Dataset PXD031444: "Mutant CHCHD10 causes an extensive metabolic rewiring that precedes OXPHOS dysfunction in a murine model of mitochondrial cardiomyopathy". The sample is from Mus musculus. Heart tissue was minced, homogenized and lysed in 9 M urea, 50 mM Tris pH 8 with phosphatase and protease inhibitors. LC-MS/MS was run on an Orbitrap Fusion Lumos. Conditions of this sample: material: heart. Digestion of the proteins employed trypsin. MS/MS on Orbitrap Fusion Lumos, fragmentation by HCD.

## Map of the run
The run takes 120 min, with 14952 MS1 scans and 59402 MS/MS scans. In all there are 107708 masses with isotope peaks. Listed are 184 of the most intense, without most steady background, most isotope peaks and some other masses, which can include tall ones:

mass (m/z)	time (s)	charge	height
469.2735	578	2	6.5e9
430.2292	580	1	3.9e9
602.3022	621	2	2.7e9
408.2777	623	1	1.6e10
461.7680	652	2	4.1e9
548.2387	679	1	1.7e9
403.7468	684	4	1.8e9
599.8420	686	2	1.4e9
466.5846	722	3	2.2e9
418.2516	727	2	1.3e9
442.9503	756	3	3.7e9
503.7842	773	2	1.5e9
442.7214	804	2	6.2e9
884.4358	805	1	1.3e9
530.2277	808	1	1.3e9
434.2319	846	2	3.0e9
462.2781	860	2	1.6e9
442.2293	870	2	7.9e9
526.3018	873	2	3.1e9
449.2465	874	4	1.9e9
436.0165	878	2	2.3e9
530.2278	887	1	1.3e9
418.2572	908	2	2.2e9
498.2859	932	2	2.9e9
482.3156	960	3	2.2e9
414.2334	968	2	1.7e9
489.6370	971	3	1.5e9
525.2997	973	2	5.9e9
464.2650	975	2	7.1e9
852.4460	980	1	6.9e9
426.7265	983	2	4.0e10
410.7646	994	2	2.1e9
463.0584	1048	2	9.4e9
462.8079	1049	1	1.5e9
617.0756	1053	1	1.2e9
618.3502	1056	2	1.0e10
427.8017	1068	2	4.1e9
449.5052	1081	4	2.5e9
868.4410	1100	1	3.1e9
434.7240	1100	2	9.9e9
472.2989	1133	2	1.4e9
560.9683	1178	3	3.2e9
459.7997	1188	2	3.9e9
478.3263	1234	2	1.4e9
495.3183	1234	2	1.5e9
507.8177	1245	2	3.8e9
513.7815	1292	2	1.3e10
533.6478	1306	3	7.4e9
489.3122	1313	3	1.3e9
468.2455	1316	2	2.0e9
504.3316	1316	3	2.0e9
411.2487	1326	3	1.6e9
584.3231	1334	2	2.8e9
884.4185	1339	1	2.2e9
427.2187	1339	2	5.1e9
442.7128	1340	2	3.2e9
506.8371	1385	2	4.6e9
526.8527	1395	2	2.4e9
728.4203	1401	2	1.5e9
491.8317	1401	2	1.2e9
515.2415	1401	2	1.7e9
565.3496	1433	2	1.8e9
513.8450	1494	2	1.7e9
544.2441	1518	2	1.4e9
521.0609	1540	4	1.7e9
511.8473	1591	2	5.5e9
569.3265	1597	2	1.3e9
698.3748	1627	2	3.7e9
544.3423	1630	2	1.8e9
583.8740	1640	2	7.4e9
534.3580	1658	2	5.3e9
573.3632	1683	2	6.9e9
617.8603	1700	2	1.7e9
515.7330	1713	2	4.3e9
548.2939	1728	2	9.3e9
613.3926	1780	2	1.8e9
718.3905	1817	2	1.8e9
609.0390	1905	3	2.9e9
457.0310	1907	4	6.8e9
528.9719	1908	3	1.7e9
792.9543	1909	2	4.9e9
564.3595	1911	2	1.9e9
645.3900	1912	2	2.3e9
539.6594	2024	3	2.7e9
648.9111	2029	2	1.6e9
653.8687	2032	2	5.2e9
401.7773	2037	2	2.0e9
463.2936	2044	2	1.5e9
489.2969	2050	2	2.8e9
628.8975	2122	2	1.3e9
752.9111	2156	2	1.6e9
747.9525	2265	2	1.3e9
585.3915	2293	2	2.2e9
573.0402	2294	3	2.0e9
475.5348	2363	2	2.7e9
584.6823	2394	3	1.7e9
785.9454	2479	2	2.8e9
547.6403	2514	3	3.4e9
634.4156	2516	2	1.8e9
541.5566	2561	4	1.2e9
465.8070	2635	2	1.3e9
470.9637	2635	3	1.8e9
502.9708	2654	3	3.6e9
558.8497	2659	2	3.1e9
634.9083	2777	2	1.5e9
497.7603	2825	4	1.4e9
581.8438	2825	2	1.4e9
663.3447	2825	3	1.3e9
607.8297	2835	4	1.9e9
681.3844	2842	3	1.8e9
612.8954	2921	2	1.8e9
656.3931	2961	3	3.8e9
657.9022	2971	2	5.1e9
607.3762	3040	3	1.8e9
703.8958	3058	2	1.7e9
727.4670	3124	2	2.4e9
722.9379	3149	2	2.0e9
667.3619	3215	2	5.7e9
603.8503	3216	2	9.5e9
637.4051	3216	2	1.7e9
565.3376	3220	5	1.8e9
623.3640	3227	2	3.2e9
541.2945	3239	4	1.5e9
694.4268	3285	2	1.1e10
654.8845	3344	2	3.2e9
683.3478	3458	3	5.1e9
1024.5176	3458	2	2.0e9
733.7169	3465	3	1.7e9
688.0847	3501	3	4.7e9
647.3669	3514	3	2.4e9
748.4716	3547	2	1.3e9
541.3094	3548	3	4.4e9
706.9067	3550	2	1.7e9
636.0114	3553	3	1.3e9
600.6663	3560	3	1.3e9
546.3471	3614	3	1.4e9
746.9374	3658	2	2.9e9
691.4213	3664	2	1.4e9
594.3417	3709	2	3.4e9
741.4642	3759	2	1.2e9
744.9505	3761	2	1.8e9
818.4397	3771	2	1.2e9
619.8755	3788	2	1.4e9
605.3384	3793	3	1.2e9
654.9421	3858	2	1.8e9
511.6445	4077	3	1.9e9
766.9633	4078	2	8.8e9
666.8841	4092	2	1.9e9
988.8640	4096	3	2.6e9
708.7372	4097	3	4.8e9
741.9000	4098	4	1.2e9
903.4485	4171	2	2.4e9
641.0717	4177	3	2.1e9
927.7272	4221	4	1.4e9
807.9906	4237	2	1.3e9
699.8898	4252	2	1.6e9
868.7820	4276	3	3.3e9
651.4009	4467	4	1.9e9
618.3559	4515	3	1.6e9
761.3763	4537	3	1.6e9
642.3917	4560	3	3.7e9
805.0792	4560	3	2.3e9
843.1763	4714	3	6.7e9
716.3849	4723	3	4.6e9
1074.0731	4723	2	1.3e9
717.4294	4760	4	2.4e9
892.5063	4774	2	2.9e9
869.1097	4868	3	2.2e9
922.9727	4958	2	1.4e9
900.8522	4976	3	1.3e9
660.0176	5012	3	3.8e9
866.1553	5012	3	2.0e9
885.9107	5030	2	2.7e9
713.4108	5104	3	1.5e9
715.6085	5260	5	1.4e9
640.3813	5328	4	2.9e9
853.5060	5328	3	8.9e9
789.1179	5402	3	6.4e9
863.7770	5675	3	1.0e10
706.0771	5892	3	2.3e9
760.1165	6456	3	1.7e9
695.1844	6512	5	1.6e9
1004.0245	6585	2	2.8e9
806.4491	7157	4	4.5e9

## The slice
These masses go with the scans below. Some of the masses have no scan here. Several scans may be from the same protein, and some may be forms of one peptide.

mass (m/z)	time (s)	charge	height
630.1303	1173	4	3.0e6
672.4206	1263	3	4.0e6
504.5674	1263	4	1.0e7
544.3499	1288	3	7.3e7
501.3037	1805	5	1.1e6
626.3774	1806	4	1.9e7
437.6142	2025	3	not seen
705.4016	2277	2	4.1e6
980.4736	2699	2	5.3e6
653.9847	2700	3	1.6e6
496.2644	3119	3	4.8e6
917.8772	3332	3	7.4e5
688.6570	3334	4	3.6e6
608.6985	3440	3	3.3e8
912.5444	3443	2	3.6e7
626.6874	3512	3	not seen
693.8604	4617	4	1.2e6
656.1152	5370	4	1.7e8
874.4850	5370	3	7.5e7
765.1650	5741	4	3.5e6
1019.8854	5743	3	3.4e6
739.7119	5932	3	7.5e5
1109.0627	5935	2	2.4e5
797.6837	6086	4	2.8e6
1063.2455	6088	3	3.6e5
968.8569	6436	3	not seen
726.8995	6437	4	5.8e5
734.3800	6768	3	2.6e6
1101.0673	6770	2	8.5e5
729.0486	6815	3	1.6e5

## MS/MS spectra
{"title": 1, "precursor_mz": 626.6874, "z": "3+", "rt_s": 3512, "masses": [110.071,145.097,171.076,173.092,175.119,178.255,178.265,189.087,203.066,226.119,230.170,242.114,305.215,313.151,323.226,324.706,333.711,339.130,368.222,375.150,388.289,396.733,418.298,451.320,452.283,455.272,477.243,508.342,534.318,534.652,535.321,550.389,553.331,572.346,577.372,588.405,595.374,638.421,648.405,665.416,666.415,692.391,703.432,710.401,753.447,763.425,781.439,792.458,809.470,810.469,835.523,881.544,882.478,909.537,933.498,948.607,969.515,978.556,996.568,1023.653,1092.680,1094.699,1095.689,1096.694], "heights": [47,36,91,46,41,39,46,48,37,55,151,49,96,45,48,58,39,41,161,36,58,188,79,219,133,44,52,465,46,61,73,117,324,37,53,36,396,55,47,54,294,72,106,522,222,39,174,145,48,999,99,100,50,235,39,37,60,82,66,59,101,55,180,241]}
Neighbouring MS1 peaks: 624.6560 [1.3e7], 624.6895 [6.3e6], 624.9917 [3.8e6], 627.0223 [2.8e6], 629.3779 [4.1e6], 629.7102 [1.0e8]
Call: [+304.2071]-FTISGVSTADSGK[+304.2071], 0.99
Fragment matches:
int. TA-CO 145.097
int. ST-H2O 171.076
int. TA 173.092
int. ST 189.087
int. DS 203.066
whole tag 305.215
int. STAD 375.150
y1 451.320
b1 452.283
y2 508.342
b2-H2O 535.321
b2 553.331
y3 595.374
a3 638.421
b3-H2O 648.405
b3 666.415
y4-H2O 692.391
y4 710.401
b4 753.447
y5-H2O 763.425
y5 781.439
b5-H2O 792.458
b5 810.469
a6 881.544
y6 882.478
b6 909.537
y7 969.515
b7-H2O 978.556
b7 996.568

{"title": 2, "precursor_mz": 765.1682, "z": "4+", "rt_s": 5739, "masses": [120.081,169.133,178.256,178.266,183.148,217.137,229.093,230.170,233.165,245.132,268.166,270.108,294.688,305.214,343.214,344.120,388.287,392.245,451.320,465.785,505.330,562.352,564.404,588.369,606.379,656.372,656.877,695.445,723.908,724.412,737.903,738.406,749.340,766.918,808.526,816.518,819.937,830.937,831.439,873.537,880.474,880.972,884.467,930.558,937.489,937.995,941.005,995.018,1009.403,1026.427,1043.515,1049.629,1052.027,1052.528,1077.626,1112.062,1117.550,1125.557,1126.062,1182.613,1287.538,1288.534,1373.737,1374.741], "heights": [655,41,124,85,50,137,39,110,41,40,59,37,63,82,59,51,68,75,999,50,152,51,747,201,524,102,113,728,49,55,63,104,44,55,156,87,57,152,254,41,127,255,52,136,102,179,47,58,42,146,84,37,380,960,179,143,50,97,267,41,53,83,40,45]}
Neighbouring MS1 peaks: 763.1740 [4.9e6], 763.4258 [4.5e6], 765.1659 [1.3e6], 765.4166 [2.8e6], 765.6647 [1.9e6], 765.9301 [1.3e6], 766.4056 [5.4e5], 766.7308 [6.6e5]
Call: [+304.2071]-SITPLGGFPHYGEVNNDFIMLK[+304.2071], 0.99
Fragment matches:
Imm-F 120.081
int. IM-CO 217.137
int. NN 229.093
int. IM 245.132
int. PLG 268.166
whole tag 305.214
int. NND 344.120
b1 392.245
y1 451.320
b2 505.330
y2 564.404
b3-H2O 588.369
b3 606.379
b10^2+ 656.372
b10^2+ isotope 656.877
y3 695.445
b11^2+ 737.903
b11^2+ isotope 738.406
y4 808.526
b5 816.518
b13^2+ 830.937
b13^2+ isotope 831.439
b6 873.537
b14^2+ 880.474
b14^2+ isotope 880.972
b7 930.558
b15^2+ 937.489
b15^2+ isotope 937.995
b17-NH3^2+ 1043.515
a8 1049.629
b17^2+ 1052.027
b8 1077.626
b18^2+ 1125.557

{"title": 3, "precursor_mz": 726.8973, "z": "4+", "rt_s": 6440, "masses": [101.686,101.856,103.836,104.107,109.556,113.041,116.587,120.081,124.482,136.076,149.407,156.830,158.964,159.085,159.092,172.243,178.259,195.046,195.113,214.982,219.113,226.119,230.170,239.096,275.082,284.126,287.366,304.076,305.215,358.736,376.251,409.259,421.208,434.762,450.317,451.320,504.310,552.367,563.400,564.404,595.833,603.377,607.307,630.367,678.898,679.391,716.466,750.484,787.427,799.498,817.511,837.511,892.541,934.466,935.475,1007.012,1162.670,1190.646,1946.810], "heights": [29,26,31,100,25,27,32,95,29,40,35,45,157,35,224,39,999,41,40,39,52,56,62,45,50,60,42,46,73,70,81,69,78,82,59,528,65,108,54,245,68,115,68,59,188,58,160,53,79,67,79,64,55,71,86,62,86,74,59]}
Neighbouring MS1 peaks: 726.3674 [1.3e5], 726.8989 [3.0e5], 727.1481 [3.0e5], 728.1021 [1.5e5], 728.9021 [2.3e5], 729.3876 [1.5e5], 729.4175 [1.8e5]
Call: [+304.2071]-ALNLTC[+57.0215]NVWGDPPPEVSWLK[+304.2071], 0.99
Fragment matches:
Imm-W 159.092
whole tag 305.215
b1 376.251
int. PPPE 421.208
y1 451.320
y2 564.404
b3 603.377
int. PPPEVS 607.307
y8^2+ 630.367
y9^2+ 678.898
b4 716.466
y3 750.484
b5-H2O 799.498
b5 817.511
y4 837.511
y7 1162.670
b8 1190.646

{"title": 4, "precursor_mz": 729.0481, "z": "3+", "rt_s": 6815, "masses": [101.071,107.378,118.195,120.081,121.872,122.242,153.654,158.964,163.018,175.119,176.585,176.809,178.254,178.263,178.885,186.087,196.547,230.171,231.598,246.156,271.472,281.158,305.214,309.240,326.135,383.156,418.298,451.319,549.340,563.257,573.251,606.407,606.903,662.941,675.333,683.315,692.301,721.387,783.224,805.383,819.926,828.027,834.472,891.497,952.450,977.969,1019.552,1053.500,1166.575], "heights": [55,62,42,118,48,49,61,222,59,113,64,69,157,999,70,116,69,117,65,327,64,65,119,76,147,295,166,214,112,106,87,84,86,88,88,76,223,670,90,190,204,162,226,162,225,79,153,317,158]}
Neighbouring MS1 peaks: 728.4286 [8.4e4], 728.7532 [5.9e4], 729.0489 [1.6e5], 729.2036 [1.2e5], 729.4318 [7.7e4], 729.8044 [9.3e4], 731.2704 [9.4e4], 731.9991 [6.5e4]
Call: [+304.2071]-LMGDLGQLTFLEW[+15.9949]DAR, 0.75
Fragment matches:
Imm-Q 101.071
Imm-F 120.081
y1 175.119
int. GQ 186.087
y2 246.156
whole tag 305.214
b1 418.298
b2 549.340
y4 563.257
y5 692.301
b4 721.387
y6 805.383
b5 834.472
b6 891.497
y7 952.450
b7 1019.552
y8 1053.500
y9 1166.575

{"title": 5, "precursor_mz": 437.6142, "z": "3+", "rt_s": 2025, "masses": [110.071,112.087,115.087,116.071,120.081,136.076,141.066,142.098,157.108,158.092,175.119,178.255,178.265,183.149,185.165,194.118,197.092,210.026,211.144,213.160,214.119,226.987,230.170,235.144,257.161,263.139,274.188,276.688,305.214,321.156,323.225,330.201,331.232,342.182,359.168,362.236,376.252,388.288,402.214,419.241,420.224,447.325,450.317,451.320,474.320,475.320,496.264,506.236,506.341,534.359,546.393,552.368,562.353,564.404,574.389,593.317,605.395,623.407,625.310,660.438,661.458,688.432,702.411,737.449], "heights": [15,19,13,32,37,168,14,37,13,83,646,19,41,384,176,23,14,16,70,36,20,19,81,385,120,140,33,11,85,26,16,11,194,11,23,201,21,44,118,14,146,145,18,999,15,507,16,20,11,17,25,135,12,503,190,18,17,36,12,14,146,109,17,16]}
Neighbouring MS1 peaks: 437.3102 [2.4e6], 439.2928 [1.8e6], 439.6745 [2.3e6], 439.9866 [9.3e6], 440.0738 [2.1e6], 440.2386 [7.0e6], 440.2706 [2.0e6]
Call: [+304.2071]-GIVNATK[+304.2071], 0.99
Fragment matches:
y2^2+ 276.688
whole tag 305.214
b1 362.236
a2 447.325
y1 451.320
b2 475.320
y2-H2O 534.359
a3 546.393
y2 552.368
b3 574.389
y3-H2O 605.395
y3 623.407
a4 660.438
b4 688.432
y4 737.449

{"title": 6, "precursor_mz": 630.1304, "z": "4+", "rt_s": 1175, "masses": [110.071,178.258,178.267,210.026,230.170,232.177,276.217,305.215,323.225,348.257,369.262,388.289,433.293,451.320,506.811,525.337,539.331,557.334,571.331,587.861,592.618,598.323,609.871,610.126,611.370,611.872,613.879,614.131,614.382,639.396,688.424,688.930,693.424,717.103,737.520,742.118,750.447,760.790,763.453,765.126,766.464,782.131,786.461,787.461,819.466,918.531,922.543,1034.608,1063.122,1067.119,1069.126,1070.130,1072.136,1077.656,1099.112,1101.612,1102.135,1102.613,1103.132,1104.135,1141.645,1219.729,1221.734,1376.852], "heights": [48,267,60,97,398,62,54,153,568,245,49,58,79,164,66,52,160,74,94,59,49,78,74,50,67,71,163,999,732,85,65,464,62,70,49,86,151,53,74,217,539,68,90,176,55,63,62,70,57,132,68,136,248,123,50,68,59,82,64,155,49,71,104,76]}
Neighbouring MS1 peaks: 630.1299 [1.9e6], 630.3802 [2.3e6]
Call: [+304.2071]-K[+304.2071]GAM[+15.9949]EPPK[+304.2071]GNQK[+304.2071], 0.90
Fragment matches:
whole tag 305.215
b1^2+ 369.262
b3^2+ 433.293
y1 451.320
b4^2+ 506.811
b5^2+ 571.331
precursor-CH4SO^4+ 614.131
precursor-CH4SO^4+ isotope 614.382
y7^2+ 688.930
y3 693.424
b1 737.520
y4 750.447
b5-CH4SO 1077.656
b5 1141.645
y7 1376.852

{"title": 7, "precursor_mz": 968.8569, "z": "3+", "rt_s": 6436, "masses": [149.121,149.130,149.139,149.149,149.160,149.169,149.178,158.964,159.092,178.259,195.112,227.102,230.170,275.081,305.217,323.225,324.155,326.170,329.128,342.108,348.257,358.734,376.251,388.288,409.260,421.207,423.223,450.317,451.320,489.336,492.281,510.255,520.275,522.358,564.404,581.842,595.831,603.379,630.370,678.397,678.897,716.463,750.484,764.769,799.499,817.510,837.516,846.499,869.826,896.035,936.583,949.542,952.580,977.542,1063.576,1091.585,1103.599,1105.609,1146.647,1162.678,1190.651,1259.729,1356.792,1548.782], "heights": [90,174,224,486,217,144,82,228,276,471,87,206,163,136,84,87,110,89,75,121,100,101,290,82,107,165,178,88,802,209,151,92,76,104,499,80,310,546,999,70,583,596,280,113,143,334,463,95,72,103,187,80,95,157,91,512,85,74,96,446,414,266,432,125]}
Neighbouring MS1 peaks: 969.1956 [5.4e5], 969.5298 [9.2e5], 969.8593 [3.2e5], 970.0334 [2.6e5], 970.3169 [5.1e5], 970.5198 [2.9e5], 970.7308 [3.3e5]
The same neutral mass as scan 3, in a different charge state and at about the same time. The peaks in common include scan 3's b8, y1, y2, y3, y4, y7, y8^2+ and y9^2+.
Call: [+304.2071]-ALNLTC[+57.0215]NVWGDPPPEVSWLK[+304.2071], 0.99
Fragment matches:
Imm-W 159.092
int. PP 195.112
int. PE 227.102
int. C[+57.0215]N 275.081
whole tag 305.217
int. PPE 324.155
int. PEV 326.170
a1 348.257
b1 376.251
int. PPPE 421.207
int. PPEV 423.223
y1 451.320
b2 489.336
int. PPEVS 510.255
int. PPPEV 520.275
y2 564.404
y7^2+ 581.842
b3 603.379
y8^2+ 630.370
y9^2+ 678.897
b4 716.463
y3 750.484
b5-H2O 799.499
b5 817.510
y4 837.516
y5 936.583
a6 949.542
b6 977.542
b7 1091.585
y7 1162.678
b8 1190.651
y8 1259.729
y9 1356.792
b11 1548.782

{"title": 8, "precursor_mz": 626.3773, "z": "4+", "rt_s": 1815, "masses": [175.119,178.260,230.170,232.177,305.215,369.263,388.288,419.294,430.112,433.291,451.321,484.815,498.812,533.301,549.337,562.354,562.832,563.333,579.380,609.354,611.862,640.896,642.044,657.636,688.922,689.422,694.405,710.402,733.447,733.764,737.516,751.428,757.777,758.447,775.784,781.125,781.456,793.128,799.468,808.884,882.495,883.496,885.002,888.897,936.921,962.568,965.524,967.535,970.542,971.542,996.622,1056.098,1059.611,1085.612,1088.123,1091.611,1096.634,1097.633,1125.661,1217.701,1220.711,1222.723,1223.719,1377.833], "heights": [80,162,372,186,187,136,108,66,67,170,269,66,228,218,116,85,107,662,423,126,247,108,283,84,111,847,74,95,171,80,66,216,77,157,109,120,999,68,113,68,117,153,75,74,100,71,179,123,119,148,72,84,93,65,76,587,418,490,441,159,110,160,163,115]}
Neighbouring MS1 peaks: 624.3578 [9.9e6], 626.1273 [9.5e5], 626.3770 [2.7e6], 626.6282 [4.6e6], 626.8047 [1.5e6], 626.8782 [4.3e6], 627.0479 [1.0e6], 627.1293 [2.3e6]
Relative to scan 6, this peptide measures about 15.01 Da lighter. Recurring here: scan 6's b1, b1^2+, b3^2+ and y1.
Call: [+304.2071]-K[+304.2071]GAMEPPK[+304.2071]GN[+0.9840]QK[+304.2071], 0.99
Fragment matches:
whole tag 305.215
b1^2+ 369.263
b3^2+ 433.291
y1 451.321
b4^2+ 498.812
y2-NH3 562.354
b5^2+ 563.333
y2 579.380
b6^2+ 611.862
y6^2+ 640.896
b10^3+ 642.044
y7^2+ 689.422
y3 694.405
b1 737.516
y4 751.428
int. PPK[+304.2071]GN[+0.9840] 799.468
y11^2+ 883.496
b10^2+ 962.568
b4 996.622
b5 1125.661
b6 1222.723
b6 isotope 1223.719
y7 1377.833

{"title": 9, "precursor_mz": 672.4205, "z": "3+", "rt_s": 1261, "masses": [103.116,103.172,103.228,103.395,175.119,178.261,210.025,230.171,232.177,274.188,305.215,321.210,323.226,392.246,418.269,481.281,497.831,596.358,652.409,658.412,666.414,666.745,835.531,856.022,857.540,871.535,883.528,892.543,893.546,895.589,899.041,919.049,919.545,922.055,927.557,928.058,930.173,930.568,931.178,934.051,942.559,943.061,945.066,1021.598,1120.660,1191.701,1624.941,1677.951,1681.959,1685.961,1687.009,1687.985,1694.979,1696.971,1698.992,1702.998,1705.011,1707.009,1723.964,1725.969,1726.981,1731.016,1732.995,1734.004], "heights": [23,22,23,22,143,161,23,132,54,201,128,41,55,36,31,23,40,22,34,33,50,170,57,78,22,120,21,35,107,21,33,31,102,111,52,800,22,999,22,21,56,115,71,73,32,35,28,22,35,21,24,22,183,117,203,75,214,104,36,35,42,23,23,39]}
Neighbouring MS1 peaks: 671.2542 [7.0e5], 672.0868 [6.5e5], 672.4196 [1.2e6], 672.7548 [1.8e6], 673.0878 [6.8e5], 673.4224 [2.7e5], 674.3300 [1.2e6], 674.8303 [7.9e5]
Call: [+304.2071]-SK[+304.2071]AVGEK[+304.2071]EVR, 0.99
Fragment matches:
y1 175.119
y2 274.188
whole tag 305.215
b1 392.246
y4^2+ 418.269
b4^2+ 497.831
y8^2+ 596.358
precursor-H2O^3+ 666.414
precursor-NH3^3+ 666.745
y4 835.531
b8^2+ 871.535
b3 895.589
y6 1021.598
y7 1120.660
y8 1191.701

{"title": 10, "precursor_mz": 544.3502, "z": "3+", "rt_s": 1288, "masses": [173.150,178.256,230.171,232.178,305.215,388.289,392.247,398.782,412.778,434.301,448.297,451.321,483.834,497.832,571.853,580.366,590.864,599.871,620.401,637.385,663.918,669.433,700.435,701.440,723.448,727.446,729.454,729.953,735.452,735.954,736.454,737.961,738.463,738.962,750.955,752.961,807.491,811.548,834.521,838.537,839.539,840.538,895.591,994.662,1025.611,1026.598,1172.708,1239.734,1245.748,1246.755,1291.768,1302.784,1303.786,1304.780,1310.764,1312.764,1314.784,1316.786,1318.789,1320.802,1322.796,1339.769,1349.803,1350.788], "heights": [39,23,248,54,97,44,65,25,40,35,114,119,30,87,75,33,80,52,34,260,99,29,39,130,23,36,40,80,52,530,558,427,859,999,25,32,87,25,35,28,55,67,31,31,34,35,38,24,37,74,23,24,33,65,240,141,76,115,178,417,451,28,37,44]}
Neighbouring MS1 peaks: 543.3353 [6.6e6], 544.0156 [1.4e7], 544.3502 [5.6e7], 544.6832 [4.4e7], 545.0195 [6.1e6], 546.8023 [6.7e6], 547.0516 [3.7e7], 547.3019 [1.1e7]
Relative to scan 9, this peptide measures about 384.21 Da lighter. The peaks in common include that scan's b1, b3 and b4^2+. Shifted by that mass: that scan's y4 to 451.321 (y1 here), y6 to 637.385 (y3 here), y7 to 736.454 (y4 here), y8 to 807.491 (y5 here).
Call: [+304.2071]-SK[+304.2071]AVGEK[+304.2071], 0.99
Fragment matches:
whole tag 305.215
b1 392.247
b2^2+ 412.778
b3^2+ 448.297
y1 451.321
b4^2+ 497.832
y2 580.366
b6^2+ 590.864
y6^2+ 620.401
y3 637.385
y4 736.454
y5 807.491
b3 895.591
b4 994.662

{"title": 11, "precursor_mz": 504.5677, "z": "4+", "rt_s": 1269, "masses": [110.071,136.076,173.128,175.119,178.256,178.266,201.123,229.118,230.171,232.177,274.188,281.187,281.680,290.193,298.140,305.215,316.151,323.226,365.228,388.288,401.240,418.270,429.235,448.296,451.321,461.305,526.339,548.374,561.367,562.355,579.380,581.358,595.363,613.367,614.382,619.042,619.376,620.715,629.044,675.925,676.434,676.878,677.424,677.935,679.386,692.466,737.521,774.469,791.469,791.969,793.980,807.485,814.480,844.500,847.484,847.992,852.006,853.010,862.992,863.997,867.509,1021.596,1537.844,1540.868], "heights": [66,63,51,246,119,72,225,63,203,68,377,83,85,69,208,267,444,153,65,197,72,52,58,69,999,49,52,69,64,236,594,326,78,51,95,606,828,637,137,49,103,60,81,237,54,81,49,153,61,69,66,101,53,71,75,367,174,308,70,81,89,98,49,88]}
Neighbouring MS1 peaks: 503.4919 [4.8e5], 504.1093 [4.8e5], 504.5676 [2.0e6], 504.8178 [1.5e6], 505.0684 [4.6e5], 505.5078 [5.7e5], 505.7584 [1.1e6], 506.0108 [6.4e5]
Same neutral mass as scan 9, at another charge and at about the same time. Shared peaks include that scan's y1, y2, y4^2+ and y6.
Call: [+304.2071]-SK[+304.2071]AVGEK[+304.2071]EVR, 0.90
Fragment matches:
y1 175.119
y2 274.188
whole tag 305.215
y4^2+ 418.270
b3^2+ 448.296
b5^2+ 526.339
b8^3+ 581.358
b9^3+ 614.382
y6 1021.596

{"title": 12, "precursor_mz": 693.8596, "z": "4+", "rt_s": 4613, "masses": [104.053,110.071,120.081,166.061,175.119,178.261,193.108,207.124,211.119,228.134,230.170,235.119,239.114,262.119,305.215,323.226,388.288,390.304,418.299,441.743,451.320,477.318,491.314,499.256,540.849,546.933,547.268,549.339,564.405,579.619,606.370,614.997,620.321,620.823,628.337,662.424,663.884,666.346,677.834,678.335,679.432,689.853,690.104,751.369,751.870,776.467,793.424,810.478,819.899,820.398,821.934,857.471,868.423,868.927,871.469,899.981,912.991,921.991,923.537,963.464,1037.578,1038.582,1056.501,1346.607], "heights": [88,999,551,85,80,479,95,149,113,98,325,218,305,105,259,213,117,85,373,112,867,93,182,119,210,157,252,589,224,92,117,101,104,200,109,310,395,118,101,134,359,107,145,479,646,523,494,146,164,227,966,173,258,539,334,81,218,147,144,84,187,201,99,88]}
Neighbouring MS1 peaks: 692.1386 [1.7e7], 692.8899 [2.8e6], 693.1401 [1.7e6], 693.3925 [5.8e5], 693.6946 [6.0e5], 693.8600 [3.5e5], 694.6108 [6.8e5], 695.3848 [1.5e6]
Call: [+304.2071]-IMINFNPHFDLEDRDC[+57.0215]K[+304.2071], 0.99
Fragment matches:
Imm-M 104.053
Imm-H 110.071
Imm-F 120.081
whole tag 305.215
a1 390.304
b1 418.299
y4^2+ 441.743
y1 451.320
y5^2+ 499.256
y10^3+ 546.933
y10^3+ isotope 547.268
b2 549.339
y7^2+ 620.321
b3 662.424
y8^2+ 677.834
y8^2+ isotope 678.335
y9^2+ 751.369
y9^2+ isotope 751.870
b4 776.467
y10^2+ 819.899
y10^2+ isotope 820.398
y11^2+ 868.423
b5 923.537
b6 1037.578
b6 isotope 1038.582

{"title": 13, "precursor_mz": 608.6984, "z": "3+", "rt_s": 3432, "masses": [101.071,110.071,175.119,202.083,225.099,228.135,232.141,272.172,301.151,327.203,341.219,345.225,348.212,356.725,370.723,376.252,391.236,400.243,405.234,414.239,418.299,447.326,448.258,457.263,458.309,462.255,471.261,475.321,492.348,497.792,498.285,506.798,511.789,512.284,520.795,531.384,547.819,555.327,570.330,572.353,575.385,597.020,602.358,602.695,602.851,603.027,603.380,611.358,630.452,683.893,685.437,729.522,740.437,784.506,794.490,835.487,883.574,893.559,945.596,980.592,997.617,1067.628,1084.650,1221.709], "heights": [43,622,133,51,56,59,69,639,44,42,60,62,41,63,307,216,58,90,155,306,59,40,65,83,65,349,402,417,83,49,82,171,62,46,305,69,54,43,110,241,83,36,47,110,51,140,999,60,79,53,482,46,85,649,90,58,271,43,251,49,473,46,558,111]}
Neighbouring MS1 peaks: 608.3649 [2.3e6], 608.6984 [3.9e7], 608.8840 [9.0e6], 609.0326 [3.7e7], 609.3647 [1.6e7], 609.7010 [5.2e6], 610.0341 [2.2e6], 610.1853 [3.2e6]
Call: [+304.2071]-AVQHSNVVINLIGR, 0.99
Fragment matches:
Imm-Q 101.071
Imm-H 110.071
y1 175.119
int. SN 202.083
int. HS 225.099
int. VQ 228.135
y2 232.141
int. SNV 301.151
int. VIN 327.203
int. INL 341.219
y3 345.225
b4^2+ 370.723
b1 376.252
b5-H2O^2+ 405.234
b5^2+ 414.239
a2 447.326
y4 458.309
b6-H2O^2+ 462.255
b6^2+ 471.261
b2 475.321
b7-H2O^2+ 511.789
b7-NH3^2+ 512.284
b7^2+ 520.795
y5-NH3 555.327
b8^2+ 570.330
y5 572.353
a3 575.385
y11-H2O^2+ 602.358
precursor-H2O^3+ 602.695
y11-NH3^2+ 602.851
precursor-NH3^3+ 603.027
b3 603.380
y11^2+ 611.358
b10^2+ 683.893
y6 685.437
b4 740.437
y7 784.506
y8 883.574
y9-NH3 980.592
y9 997.617
y10-NH3 1067.628
y10 1084.650
y11 1221.709

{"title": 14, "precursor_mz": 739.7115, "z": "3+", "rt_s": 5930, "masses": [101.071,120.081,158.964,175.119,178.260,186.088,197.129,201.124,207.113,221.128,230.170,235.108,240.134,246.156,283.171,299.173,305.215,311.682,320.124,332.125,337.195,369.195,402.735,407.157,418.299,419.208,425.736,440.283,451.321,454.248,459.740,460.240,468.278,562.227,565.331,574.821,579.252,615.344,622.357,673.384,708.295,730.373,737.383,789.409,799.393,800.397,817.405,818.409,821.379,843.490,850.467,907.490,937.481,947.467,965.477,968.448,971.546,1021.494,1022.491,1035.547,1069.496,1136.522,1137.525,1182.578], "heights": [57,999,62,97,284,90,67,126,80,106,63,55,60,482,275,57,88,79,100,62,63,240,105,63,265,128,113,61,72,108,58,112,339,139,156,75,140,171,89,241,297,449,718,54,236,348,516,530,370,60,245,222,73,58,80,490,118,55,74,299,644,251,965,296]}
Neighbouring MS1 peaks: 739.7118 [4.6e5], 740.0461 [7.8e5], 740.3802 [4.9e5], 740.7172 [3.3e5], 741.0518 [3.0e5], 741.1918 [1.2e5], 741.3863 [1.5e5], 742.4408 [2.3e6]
Call: [+304.2071]-LM[+15.9949]GDLGQLTFLEW[+31.9898]DAR, 0.90
Fragment matches:
Imm-Q 101.071
Imm-F 120.081
y1 175.119
int. GQ 186.088
y2 246.156
int. LGQ 299.173
whole tag 305.215
b1 418.299
y4-NH3 562.227
b2 565.331
y4 579.252
b3 622.357
b4-CH4SO 673.384
y5 708.295
b4 737.383
y6 821.379
b6-CH4SO 843.490
b5 850.467
b6 907.490
y7 968.448
b7-CH4SO 971.546
b7 1035.547
y8 1069.496
y9 1182.578

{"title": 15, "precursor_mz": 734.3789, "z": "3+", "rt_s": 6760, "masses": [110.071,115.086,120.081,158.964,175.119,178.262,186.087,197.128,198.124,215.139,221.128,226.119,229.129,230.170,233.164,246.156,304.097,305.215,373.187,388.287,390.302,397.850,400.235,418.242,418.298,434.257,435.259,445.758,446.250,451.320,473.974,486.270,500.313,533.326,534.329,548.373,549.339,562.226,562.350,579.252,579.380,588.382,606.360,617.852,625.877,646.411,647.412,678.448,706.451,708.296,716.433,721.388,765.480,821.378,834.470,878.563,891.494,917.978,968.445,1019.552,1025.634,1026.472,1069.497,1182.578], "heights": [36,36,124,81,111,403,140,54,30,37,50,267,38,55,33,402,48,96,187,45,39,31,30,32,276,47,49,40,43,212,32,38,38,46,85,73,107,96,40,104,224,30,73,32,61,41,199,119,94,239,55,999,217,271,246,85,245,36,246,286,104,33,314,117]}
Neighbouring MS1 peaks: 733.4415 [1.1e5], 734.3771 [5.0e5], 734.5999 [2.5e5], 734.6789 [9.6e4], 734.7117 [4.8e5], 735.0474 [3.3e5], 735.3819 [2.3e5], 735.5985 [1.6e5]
Against scan 14, this peptide measures about 16.00 Da lighter. The peaks in common include that scan's y1, y2, y4, y5, y6, y7, y8 and y9. Moved by the same mass: scan 14's b2 to 549.339, b3 to 606.360, b4 to 721.388, b5 to 834.470, b6 to 891.494.
Call: [+304.2071]-LMGDLGQLTFLEW[+31.9898]DAR, 0.90
Fragment matches:
Imm-F 120.081
y1 175.119
int. GQ 186.087
int. LT-H2O 197.128
int. LT 215.139
y2-NH3 229.129
y2 246.156
int. MGD 304.097
whole tag 305.215
a1 390.302
b1 418.298
b2 549.339
y4-NH3 562.226
y4 579.252
b3 606.360
y5 708.296
b4 721.388
y6 821.378
b5 834.470
b6 891.494
y7 968.445
b7 1019.552
y8 1069.497
y9 1182.578

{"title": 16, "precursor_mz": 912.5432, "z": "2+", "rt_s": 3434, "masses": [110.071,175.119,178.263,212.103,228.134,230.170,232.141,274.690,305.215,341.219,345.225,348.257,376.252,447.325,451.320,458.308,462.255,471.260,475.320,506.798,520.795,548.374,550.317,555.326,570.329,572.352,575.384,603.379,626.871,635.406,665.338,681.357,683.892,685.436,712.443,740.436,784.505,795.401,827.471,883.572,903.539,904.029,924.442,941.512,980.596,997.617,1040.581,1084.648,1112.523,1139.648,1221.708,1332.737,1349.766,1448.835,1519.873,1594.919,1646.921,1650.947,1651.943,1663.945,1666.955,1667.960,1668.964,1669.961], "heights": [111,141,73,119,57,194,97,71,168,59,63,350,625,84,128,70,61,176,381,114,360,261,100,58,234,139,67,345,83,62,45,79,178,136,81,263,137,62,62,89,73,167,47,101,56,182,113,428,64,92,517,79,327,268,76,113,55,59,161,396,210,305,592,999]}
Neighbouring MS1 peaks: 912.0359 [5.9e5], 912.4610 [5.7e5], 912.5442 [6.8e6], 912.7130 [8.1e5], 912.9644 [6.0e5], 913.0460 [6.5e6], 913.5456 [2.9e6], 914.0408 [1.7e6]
Same neutral mass as scan 13, in a different charge state and at about the same time. Recurring here: scan 13's y4, y5, y6, y7, y8, y9, y10 and y11.
Call: [+304.2071]-AVQHSNVVINLIGR, 0.99
Fragment matches:
Imm-H 110.071
y1 175.119
int. VQ 228.134
y2 232.141
whole tag 305.215
int. INL 341.219
y3 345.225
a1 348.257
b1 376.252
a2 447.325
y4 458.308
b2 475.320
b7^2+ 520.795
y5-NH3 555.326
b8^2+ 570.329
y5 572.352
a3 575.384
b3 603.379
b9^2+ 626.871
b10^2+ 683.892
y6 685.436
a4 712.443
b4 740.436
y7 784.505
b5 827.471
y8 883.572
precursor-H2O^2+ 903.539
precursor-NH3^2+ 904.029
b6 941.512
y9-NH3 980.596
y9 997.617
b7 1040.581
y10 1084.648
b8 1139.648
y11 1221.708
y12-NH3 1332.737
y12 1349.766
y13 1448.835

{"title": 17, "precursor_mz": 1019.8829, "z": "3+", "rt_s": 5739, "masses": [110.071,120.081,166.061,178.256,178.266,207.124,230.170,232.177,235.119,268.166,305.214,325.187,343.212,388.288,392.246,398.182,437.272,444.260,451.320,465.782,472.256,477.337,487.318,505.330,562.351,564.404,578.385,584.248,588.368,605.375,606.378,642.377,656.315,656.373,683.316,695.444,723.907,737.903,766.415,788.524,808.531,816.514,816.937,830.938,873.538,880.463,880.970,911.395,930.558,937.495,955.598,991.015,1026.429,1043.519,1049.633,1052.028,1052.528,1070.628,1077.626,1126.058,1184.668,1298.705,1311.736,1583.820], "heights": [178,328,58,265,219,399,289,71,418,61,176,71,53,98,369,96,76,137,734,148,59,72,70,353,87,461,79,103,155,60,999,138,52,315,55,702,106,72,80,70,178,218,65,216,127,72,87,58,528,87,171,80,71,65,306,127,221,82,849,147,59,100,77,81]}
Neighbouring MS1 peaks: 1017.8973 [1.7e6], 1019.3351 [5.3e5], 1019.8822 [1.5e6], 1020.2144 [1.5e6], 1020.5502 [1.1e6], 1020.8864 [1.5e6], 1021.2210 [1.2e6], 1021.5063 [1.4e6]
The same neutral mass as scan 2, at another charge and at about the same time. The peaks in common include scan 2's b13^2+, b14^2+, b15^2+, b17^2+, y1, y2, y3 and y4.
Call: [+304.2071]-SITPLGGFPHYGEVNNDFIMLK[+304.2071], 0.99
Fragment matches:
Imm-H 110.071
Imm-F 120.081
int. PH-CO 207.124
int. PH 235.119
int. PLG 268.166
whole tag 305.214
int. PLGG 325.187
b1 392.246
int. PHY 398.182
y1 451.320
int. PLGGF 472.256
a2 477.337
b2-H2O 487.318
b2 505.330
y2 564.404
a3 578.385
int. PHYGE 584.248
b3-H2O 588.368
b3 606.378
b10^2+ 656.373
int. PHYGEV 683.316
y3 695.444
b11^2+ 737.903
b12^2+ 766.415
a5 788.524
y4 808.531
b5 816.514
b13^2+ 830.938
b6 873.538
b14^2+ 880.463
b14^2+ isotope 880.970
b7 930.558
b15^2+ 937.495
y5 955.598
y14^2+ 991.015
b17-NH3^2+ 1043.519
a8 1049.633
b17^2+ 1052.028
b17^2+ isotope 1052.528
y6 1070.628
b8 1077.626
y7 1184.668
y8 1298.705
b10 1311.736

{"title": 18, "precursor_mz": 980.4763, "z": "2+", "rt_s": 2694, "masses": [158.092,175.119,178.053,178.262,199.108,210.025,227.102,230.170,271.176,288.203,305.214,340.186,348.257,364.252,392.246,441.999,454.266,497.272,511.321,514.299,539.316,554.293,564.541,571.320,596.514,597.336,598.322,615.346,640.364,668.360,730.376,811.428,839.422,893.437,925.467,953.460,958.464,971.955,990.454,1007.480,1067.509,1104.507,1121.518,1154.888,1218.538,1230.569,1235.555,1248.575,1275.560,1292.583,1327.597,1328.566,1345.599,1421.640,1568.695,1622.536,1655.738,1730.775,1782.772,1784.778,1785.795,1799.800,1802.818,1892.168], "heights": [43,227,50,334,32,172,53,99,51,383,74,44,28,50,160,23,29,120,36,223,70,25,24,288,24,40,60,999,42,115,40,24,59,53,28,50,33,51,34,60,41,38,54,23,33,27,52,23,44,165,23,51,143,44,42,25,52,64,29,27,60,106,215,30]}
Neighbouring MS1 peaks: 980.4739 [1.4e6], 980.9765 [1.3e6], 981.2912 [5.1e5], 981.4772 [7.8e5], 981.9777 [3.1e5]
Call: [+304.2071]-SFEGNNNYDTPELR, 0.99
Fragment matches:
y1-NH3 158.092
y1 175.119
int. TP 199.108
int. PE 227.102
y2-NH3 271.176
y2 288.203
whole tag 305.214
int. PEL 340.186
a1 364.252
b1 392.246
y4-NH3 497.272
a2 511.321
y4 514.299
b2 539.316
y5-H2O 597.336
y5-NH3 598.322
y5 615.346
a3 640.364
b3 668.360
y6 730.376
a5 811.428
b5 839.422
y7 893.437
a6 925.467
b6 953.460
precursor-NH3^2+ 971.955
y8-NH3 990.454
y8 1007.480
b7 1067.509
y9-NH3 1104.507
y9 1121.518
y10-NH3 1218.538
b8 1230.569
y10 1235.555
y11-NH3 1275.560
y11 1292.583
b9-H2O 1327.597
b9-NH3 1328.566
b9 1345.599
y12 1421.640
y13 1568.695

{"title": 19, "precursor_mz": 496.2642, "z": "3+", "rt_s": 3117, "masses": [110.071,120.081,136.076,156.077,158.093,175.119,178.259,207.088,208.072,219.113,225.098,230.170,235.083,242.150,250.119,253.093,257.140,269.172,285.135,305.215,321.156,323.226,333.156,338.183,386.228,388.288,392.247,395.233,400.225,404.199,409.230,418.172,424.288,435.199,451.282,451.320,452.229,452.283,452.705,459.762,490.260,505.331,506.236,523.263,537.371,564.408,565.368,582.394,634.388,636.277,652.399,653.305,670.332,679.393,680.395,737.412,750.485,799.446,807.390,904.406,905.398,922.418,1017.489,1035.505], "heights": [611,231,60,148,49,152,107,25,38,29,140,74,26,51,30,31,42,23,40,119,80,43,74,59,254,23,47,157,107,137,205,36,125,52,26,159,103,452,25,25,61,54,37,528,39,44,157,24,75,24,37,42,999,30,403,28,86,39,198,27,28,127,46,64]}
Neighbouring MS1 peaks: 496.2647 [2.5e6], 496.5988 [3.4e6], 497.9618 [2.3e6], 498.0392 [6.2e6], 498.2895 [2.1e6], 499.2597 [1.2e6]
Call: [+304.2071]-FLN[+0.9840]HFANYR, 0.99
Fragment matches:
Imm-H 110.071
Imm-F 120.081
Imm-Y 136.076
y1-NH3 158.093
y1 175.119
int. FA 219.113
int. N[+0.9840]H-CO 225.098
int. N[+0.9840]H 253.093
int. HF-CO 257.140
int. HF 285.135
whole tag 305.215
y2-NH3 321.156
int. FAN 333.156
y2 338.183
b4-H2O^2+ 400.225
y6^2+ 404.199
b4^2+ 409.230
a1 424.288
y3-NH3 435.199
y3 452.229
b1 452.283
precursor-H2O^3+ 490.260
y4-NH3 506.236
y4 523.263
a2 537.371
b2 565.368
a3 652.399
y5-NH3 653.305
y5 670.332
b3 680.395
b4-H2O 799.446
y6 807.390
y7-NH3 905.398
y7 922.418
y8 1035.505

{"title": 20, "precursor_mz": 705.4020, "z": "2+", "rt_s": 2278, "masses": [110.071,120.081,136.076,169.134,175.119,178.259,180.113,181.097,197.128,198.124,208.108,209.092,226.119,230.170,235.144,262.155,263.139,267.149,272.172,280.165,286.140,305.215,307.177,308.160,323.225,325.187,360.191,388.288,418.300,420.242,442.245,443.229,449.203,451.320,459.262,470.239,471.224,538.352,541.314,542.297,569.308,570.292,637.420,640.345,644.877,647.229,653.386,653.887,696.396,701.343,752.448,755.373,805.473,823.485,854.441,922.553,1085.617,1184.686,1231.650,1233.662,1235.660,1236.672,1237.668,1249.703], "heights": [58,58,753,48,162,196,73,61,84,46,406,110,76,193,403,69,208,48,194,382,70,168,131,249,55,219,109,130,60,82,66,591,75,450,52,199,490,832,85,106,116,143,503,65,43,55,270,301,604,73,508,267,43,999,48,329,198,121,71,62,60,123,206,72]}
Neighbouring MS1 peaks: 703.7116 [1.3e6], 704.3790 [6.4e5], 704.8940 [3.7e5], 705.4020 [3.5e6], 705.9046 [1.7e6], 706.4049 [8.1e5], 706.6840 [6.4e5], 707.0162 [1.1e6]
Call: QPVYVADVSK[+304.2071], 0.99
Fragment matches:
Imm-Y 136.076
int. PV-CO 169.134
int. PV 197.128
a2 198.124
b2-H2O 208.108
b2-NH3 209.092
b2 226.119
int. VY-CO 235.144
int. VY 263.139
int. VAD 286.140
whole tag 305.215
b3-H2O 307.177
b3-NH3 308.160
b3 325.187
int. PVY 360.191
int. YVAD 449.203
y1 451.320
int. PVYV 459.262
b4-H2O 470.239
b4-NH3 471.224
y2 538.352
b5-H2O 569.308
b5-NH3 570.292
y3 637.420
b6-H2O 640.345
precursor-H2O^2+ 696.396
y4 752.448
b7-H2O 755.373
y5-H2O 805.473
y5 823.485
b8-H2O 854.441
y6 922.553
y7 1085.617
y8 1184.686

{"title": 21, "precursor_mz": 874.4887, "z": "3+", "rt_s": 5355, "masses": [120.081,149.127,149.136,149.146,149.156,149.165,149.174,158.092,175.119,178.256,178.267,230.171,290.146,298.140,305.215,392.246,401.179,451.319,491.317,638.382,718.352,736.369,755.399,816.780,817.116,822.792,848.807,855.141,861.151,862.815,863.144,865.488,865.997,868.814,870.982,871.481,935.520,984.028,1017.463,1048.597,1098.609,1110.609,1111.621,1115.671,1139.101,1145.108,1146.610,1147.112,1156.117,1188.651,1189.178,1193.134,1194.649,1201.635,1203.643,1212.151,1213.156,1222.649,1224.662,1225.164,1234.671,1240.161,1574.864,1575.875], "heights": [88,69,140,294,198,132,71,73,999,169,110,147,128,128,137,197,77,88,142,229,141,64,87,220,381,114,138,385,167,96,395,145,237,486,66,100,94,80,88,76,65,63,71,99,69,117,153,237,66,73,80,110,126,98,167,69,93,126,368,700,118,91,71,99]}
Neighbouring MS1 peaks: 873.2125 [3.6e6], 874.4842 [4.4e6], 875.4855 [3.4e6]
Call: [+304.2071]-SVFPEAIIIRPSDIFGREDR, 0.90
Fragment matches:
Imm-F 120.081
y1-NH3 158.092
y1 175.119
y2 290.146
int. PEA 298.140
whole tag 305.215
b1 392.246
y3-H2O 401.179
b2 491.317
b3 638.382
b13^2+ 865.488
b13^2+ isotope 865.997
precursor-NH3^3+ 868.814
y15-NH3^2+ 870.982
y15-NH3^2+ isotope 871.481
b6 935.520
y17-NH3^2+ 984.028
b7 1048.597

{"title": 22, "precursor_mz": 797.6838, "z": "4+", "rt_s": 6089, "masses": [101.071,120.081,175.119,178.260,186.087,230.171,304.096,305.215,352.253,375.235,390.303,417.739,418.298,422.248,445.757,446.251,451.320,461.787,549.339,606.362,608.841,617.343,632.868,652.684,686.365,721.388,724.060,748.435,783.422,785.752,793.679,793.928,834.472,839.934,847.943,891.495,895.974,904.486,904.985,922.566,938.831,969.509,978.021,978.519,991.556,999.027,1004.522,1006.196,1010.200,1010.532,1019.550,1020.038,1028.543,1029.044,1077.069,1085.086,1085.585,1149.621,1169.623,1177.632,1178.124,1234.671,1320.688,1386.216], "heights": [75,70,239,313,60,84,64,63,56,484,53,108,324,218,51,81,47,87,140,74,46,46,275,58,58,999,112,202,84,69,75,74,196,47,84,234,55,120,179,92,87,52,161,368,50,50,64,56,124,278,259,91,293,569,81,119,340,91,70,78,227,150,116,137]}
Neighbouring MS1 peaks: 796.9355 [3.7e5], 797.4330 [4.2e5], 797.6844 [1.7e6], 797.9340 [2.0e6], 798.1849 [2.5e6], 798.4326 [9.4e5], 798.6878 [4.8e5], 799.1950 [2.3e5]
Compared with scan 15, this peptide measures about 986.59 Da heavier. Shared peaks include scan 15's b1, b2, b3, b4, b5, b6, b7 and y1.
Call: [+304.2071]-LMGDLGQLTFLEWDARDK[+304.2071]DSIR, 0.99
Fragment matches:
Imm-Q 101.071
Imm-F 120.081
y1 175.119
int. GQ 186.087
int. MGD 304.096
whole tag 305.215
y3 375.235
a1 390.303
b1 418.298
y8^3+ 422.248
y5^2+ 461.787
b2 549.339
b3 606.362
y8^2+ 632.868
b4 721.388
y10^2+ 783.422
b5 834.472
y11^2+ 847.943
b6 891.495
y12-NH3^2+ 895.974
y12^2+ 904.486
y12^2+ isotope 904.985
y5 922.566
y13-NH3^2+ 969.509
y13^2+ 978.021
y13^2+ isotope 978.519
a7 991.556
b7 1019.550
y14-NH3^2+ 1020.038
y14^2+ 1028.543
y14^2+ isotope 1029.044
y15^2+ 1085.086
y17^2+ 1177.632

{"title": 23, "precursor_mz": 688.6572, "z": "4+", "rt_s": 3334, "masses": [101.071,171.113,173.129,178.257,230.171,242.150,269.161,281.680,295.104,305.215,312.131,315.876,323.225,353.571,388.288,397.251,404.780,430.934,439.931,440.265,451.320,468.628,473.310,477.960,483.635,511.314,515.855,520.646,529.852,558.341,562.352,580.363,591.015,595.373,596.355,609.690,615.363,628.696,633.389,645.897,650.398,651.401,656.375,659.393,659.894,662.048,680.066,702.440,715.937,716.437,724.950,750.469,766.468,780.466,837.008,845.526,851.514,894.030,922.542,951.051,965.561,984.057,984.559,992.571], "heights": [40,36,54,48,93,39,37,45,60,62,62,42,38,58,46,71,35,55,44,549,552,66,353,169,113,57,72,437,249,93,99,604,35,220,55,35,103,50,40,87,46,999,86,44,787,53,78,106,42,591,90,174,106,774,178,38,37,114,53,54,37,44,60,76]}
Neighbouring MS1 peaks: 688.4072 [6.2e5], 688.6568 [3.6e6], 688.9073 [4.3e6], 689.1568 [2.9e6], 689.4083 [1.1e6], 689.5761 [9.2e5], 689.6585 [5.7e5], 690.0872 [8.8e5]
Call: [+304.2071]-K[+304.2071]AHIMEIQLNGGTVAEK[+304.2071], 0.99
Fragment matches:
Imm-Q 101.071
int. VA 171.113
int. IQ 242.150
y2-H2O^2+ 281.680
whole tag 305.215
b3^3+ 315.876
b4^3+ 353.571
b5^3+ 397.251
b2^2+ 404.780
b6^3+ 440.265
y1 451.320
b3^2+ 473.310
b7^3+ 477.960
b8^3+ 520.646
b4^2+ 529.852
b9^3+ 558.341
y2-H2O 562.352
y2 580.363
b5^2+ 595.373
b10^3+ 596.355
b11^3+ 615.363
y3-H2O 633.389
y3 651.401
b6^2+ 659.894
b7^2+ 716.437
y4 750.469
b8^2+ 780.466
b9^2+ 837.008
y5 851.514
b10^2+ 894.030
b11^2+ 922.542
b12^2+ 951.051
y7 965.561
b13-H2O^2+ 992.571

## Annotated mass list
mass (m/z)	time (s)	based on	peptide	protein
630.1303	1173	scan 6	[+304.2071]-K[+304.2071]GAM[+15.9949]EPPK[+304.2071]GNQK[+304.2071]	Myom1
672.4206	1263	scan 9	[+304.2071]-SK[+304.2071]AVGEK[+304.2071]EVR	Ndufa9
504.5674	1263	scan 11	[+304.2071]-SK[+304.2071]AVGEK[+304.2071]EVR	Ndufa9
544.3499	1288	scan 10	[+304.2071]-SK[+304.2071]AVGEK[+304.2071]	Ndufa9
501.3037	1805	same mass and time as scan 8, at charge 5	[+304.2071]-K[+304.2071]GAMEPPK[+304.2071]GN[+0.9840]QK[+304.2071]	Myom1
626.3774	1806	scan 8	[+304.2071]-K[+304.2071]GAMEPPK[+304.2071]GN[+0.9840]QK[+304.2071]	Myom1
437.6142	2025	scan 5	[+304.2071]-GIVNATK[+304.2071]	Ndufa9
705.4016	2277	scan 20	QPVYVADVSK[+304.2071]	Ndufa9
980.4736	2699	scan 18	[+304.2071]-SFEGNNNYDTPELR	Nrp1
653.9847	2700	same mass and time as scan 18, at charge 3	[+304.2071]-SFEGNNNYDTPELR	Nrp1
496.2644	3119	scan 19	[+304.2071]-FLN[+0.9840]HFANYR	Ndufa9
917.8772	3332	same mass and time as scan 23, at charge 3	[+304.2071]-K[+304.2071]AHIMEIQLNGGTVAEK[+304.2071]	Rpl3l
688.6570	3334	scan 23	[+304.2071]-K[+304.2071]AHIMEIQLNGGTVAEK[+304.2071]	Rpl3l
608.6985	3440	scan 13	[+304.2071]-AVQHSNVVINLIGR	Ndufa9
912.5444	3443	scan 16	[+304.2071]-AVQHSNVVINLIGR	Ndufa9
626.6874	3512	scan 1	[+304.2071]-FTISGVSTADSGK[+304.2071]	Myom1
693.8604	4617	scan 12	[+304.2071]-IMINFNPHFDLEDRDC[+57.0215]K[+304.2071]	Nrp1
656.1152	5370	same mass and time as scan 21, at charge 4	[+304.2071]-SVFPEAIIIRPSDIFGREDR	Ndufa9
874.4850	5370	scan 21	[+304.2071]-SVFPEAIIIRPSDIFGREDR	Ndufa9
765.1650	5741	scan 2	[+304.2071]-SITPLGGFPHYGEVNNDFIMLK[+304.2071]	Rpl3l
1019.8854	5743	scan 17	[+304.2071]-SITPLGGFPHYGEVNNDFIMLK[+304.2071]	Rpl3l
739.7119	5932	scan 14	[+304.2071]-LM[+15.9949]GDLGQLTFLEW[+31.9898]DAR	Ndufa9
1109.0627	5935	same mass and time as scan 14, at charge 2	[+304.2071]-LM[+15.9949]GDLGQLTFLEW[+31.9898]DAR	Ndufa9
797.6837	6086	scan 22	[+304.2071]-LMGDLGQLTFLEWDARDK[+304.2071]DSIR	Ndufa9
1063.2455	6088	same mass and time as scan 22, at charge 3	[+304.2071]-LMGDLGQLTFLEWDARDK[+304.2071]DSIR	Ndufa9
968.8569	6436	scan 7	[+304.2071]-ALNLTC[+57.0215]NVWGDPPPEVSWLK[+304.2071]	Myom1
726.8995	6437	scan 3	[+304.2071]-ALNLTC[+57.0215]NVWGDPPPEVSWLK[+304.2071]	Myom1
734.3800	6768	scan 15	[+304.2071]-LMGDLGQLTFLEW[+31.9898]DAR	Ndufa9
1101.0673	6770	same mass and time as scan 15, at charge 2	[+304.2071]-LMGDLGQLTFLEW[+31.9898]DAR	Ndufa9
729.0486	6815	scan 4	[+304.2071]-LMGDLGQLTFLEW[+15.9949]DAR (uncertain)	Ndufa9, if the peptide is right

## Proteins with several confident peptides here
- Scans 1, 3, 6, 7 and 8: 3 peptides of Myomesin-1 (Myom1, Q62234). These scans cover residues 1571-1590, 1613-1625 and 1654-1665 of its 1667 residues.
- Scans 2, 17 and 23: 2 peptides of Large ribosomal subunit protein uL3-like (Rpl3l, E9PWZ3). These scans cover residues 177-193 and 313-334 of its 407 residues.
- Scans 5, 9, 10, 11, 13, 14, 15, 16, 19, 20, 21 and 22: 9 peptides of NADH dehydrogenase [ubiquinone] 1 alpha subcomplex subunit 9, mitochondrial (Ndufa9, Q9DC69). These scans cover residues 96-117, 119-132, 183-221 and 238-254 of its 377 residues. Scan 4 may belong here too.
- Scans 12 and 18: 2 peptides of Neuropilin-1 (Nrp1, P97333). These scans cover residues 67-83 and 539-552 of its 923 residues.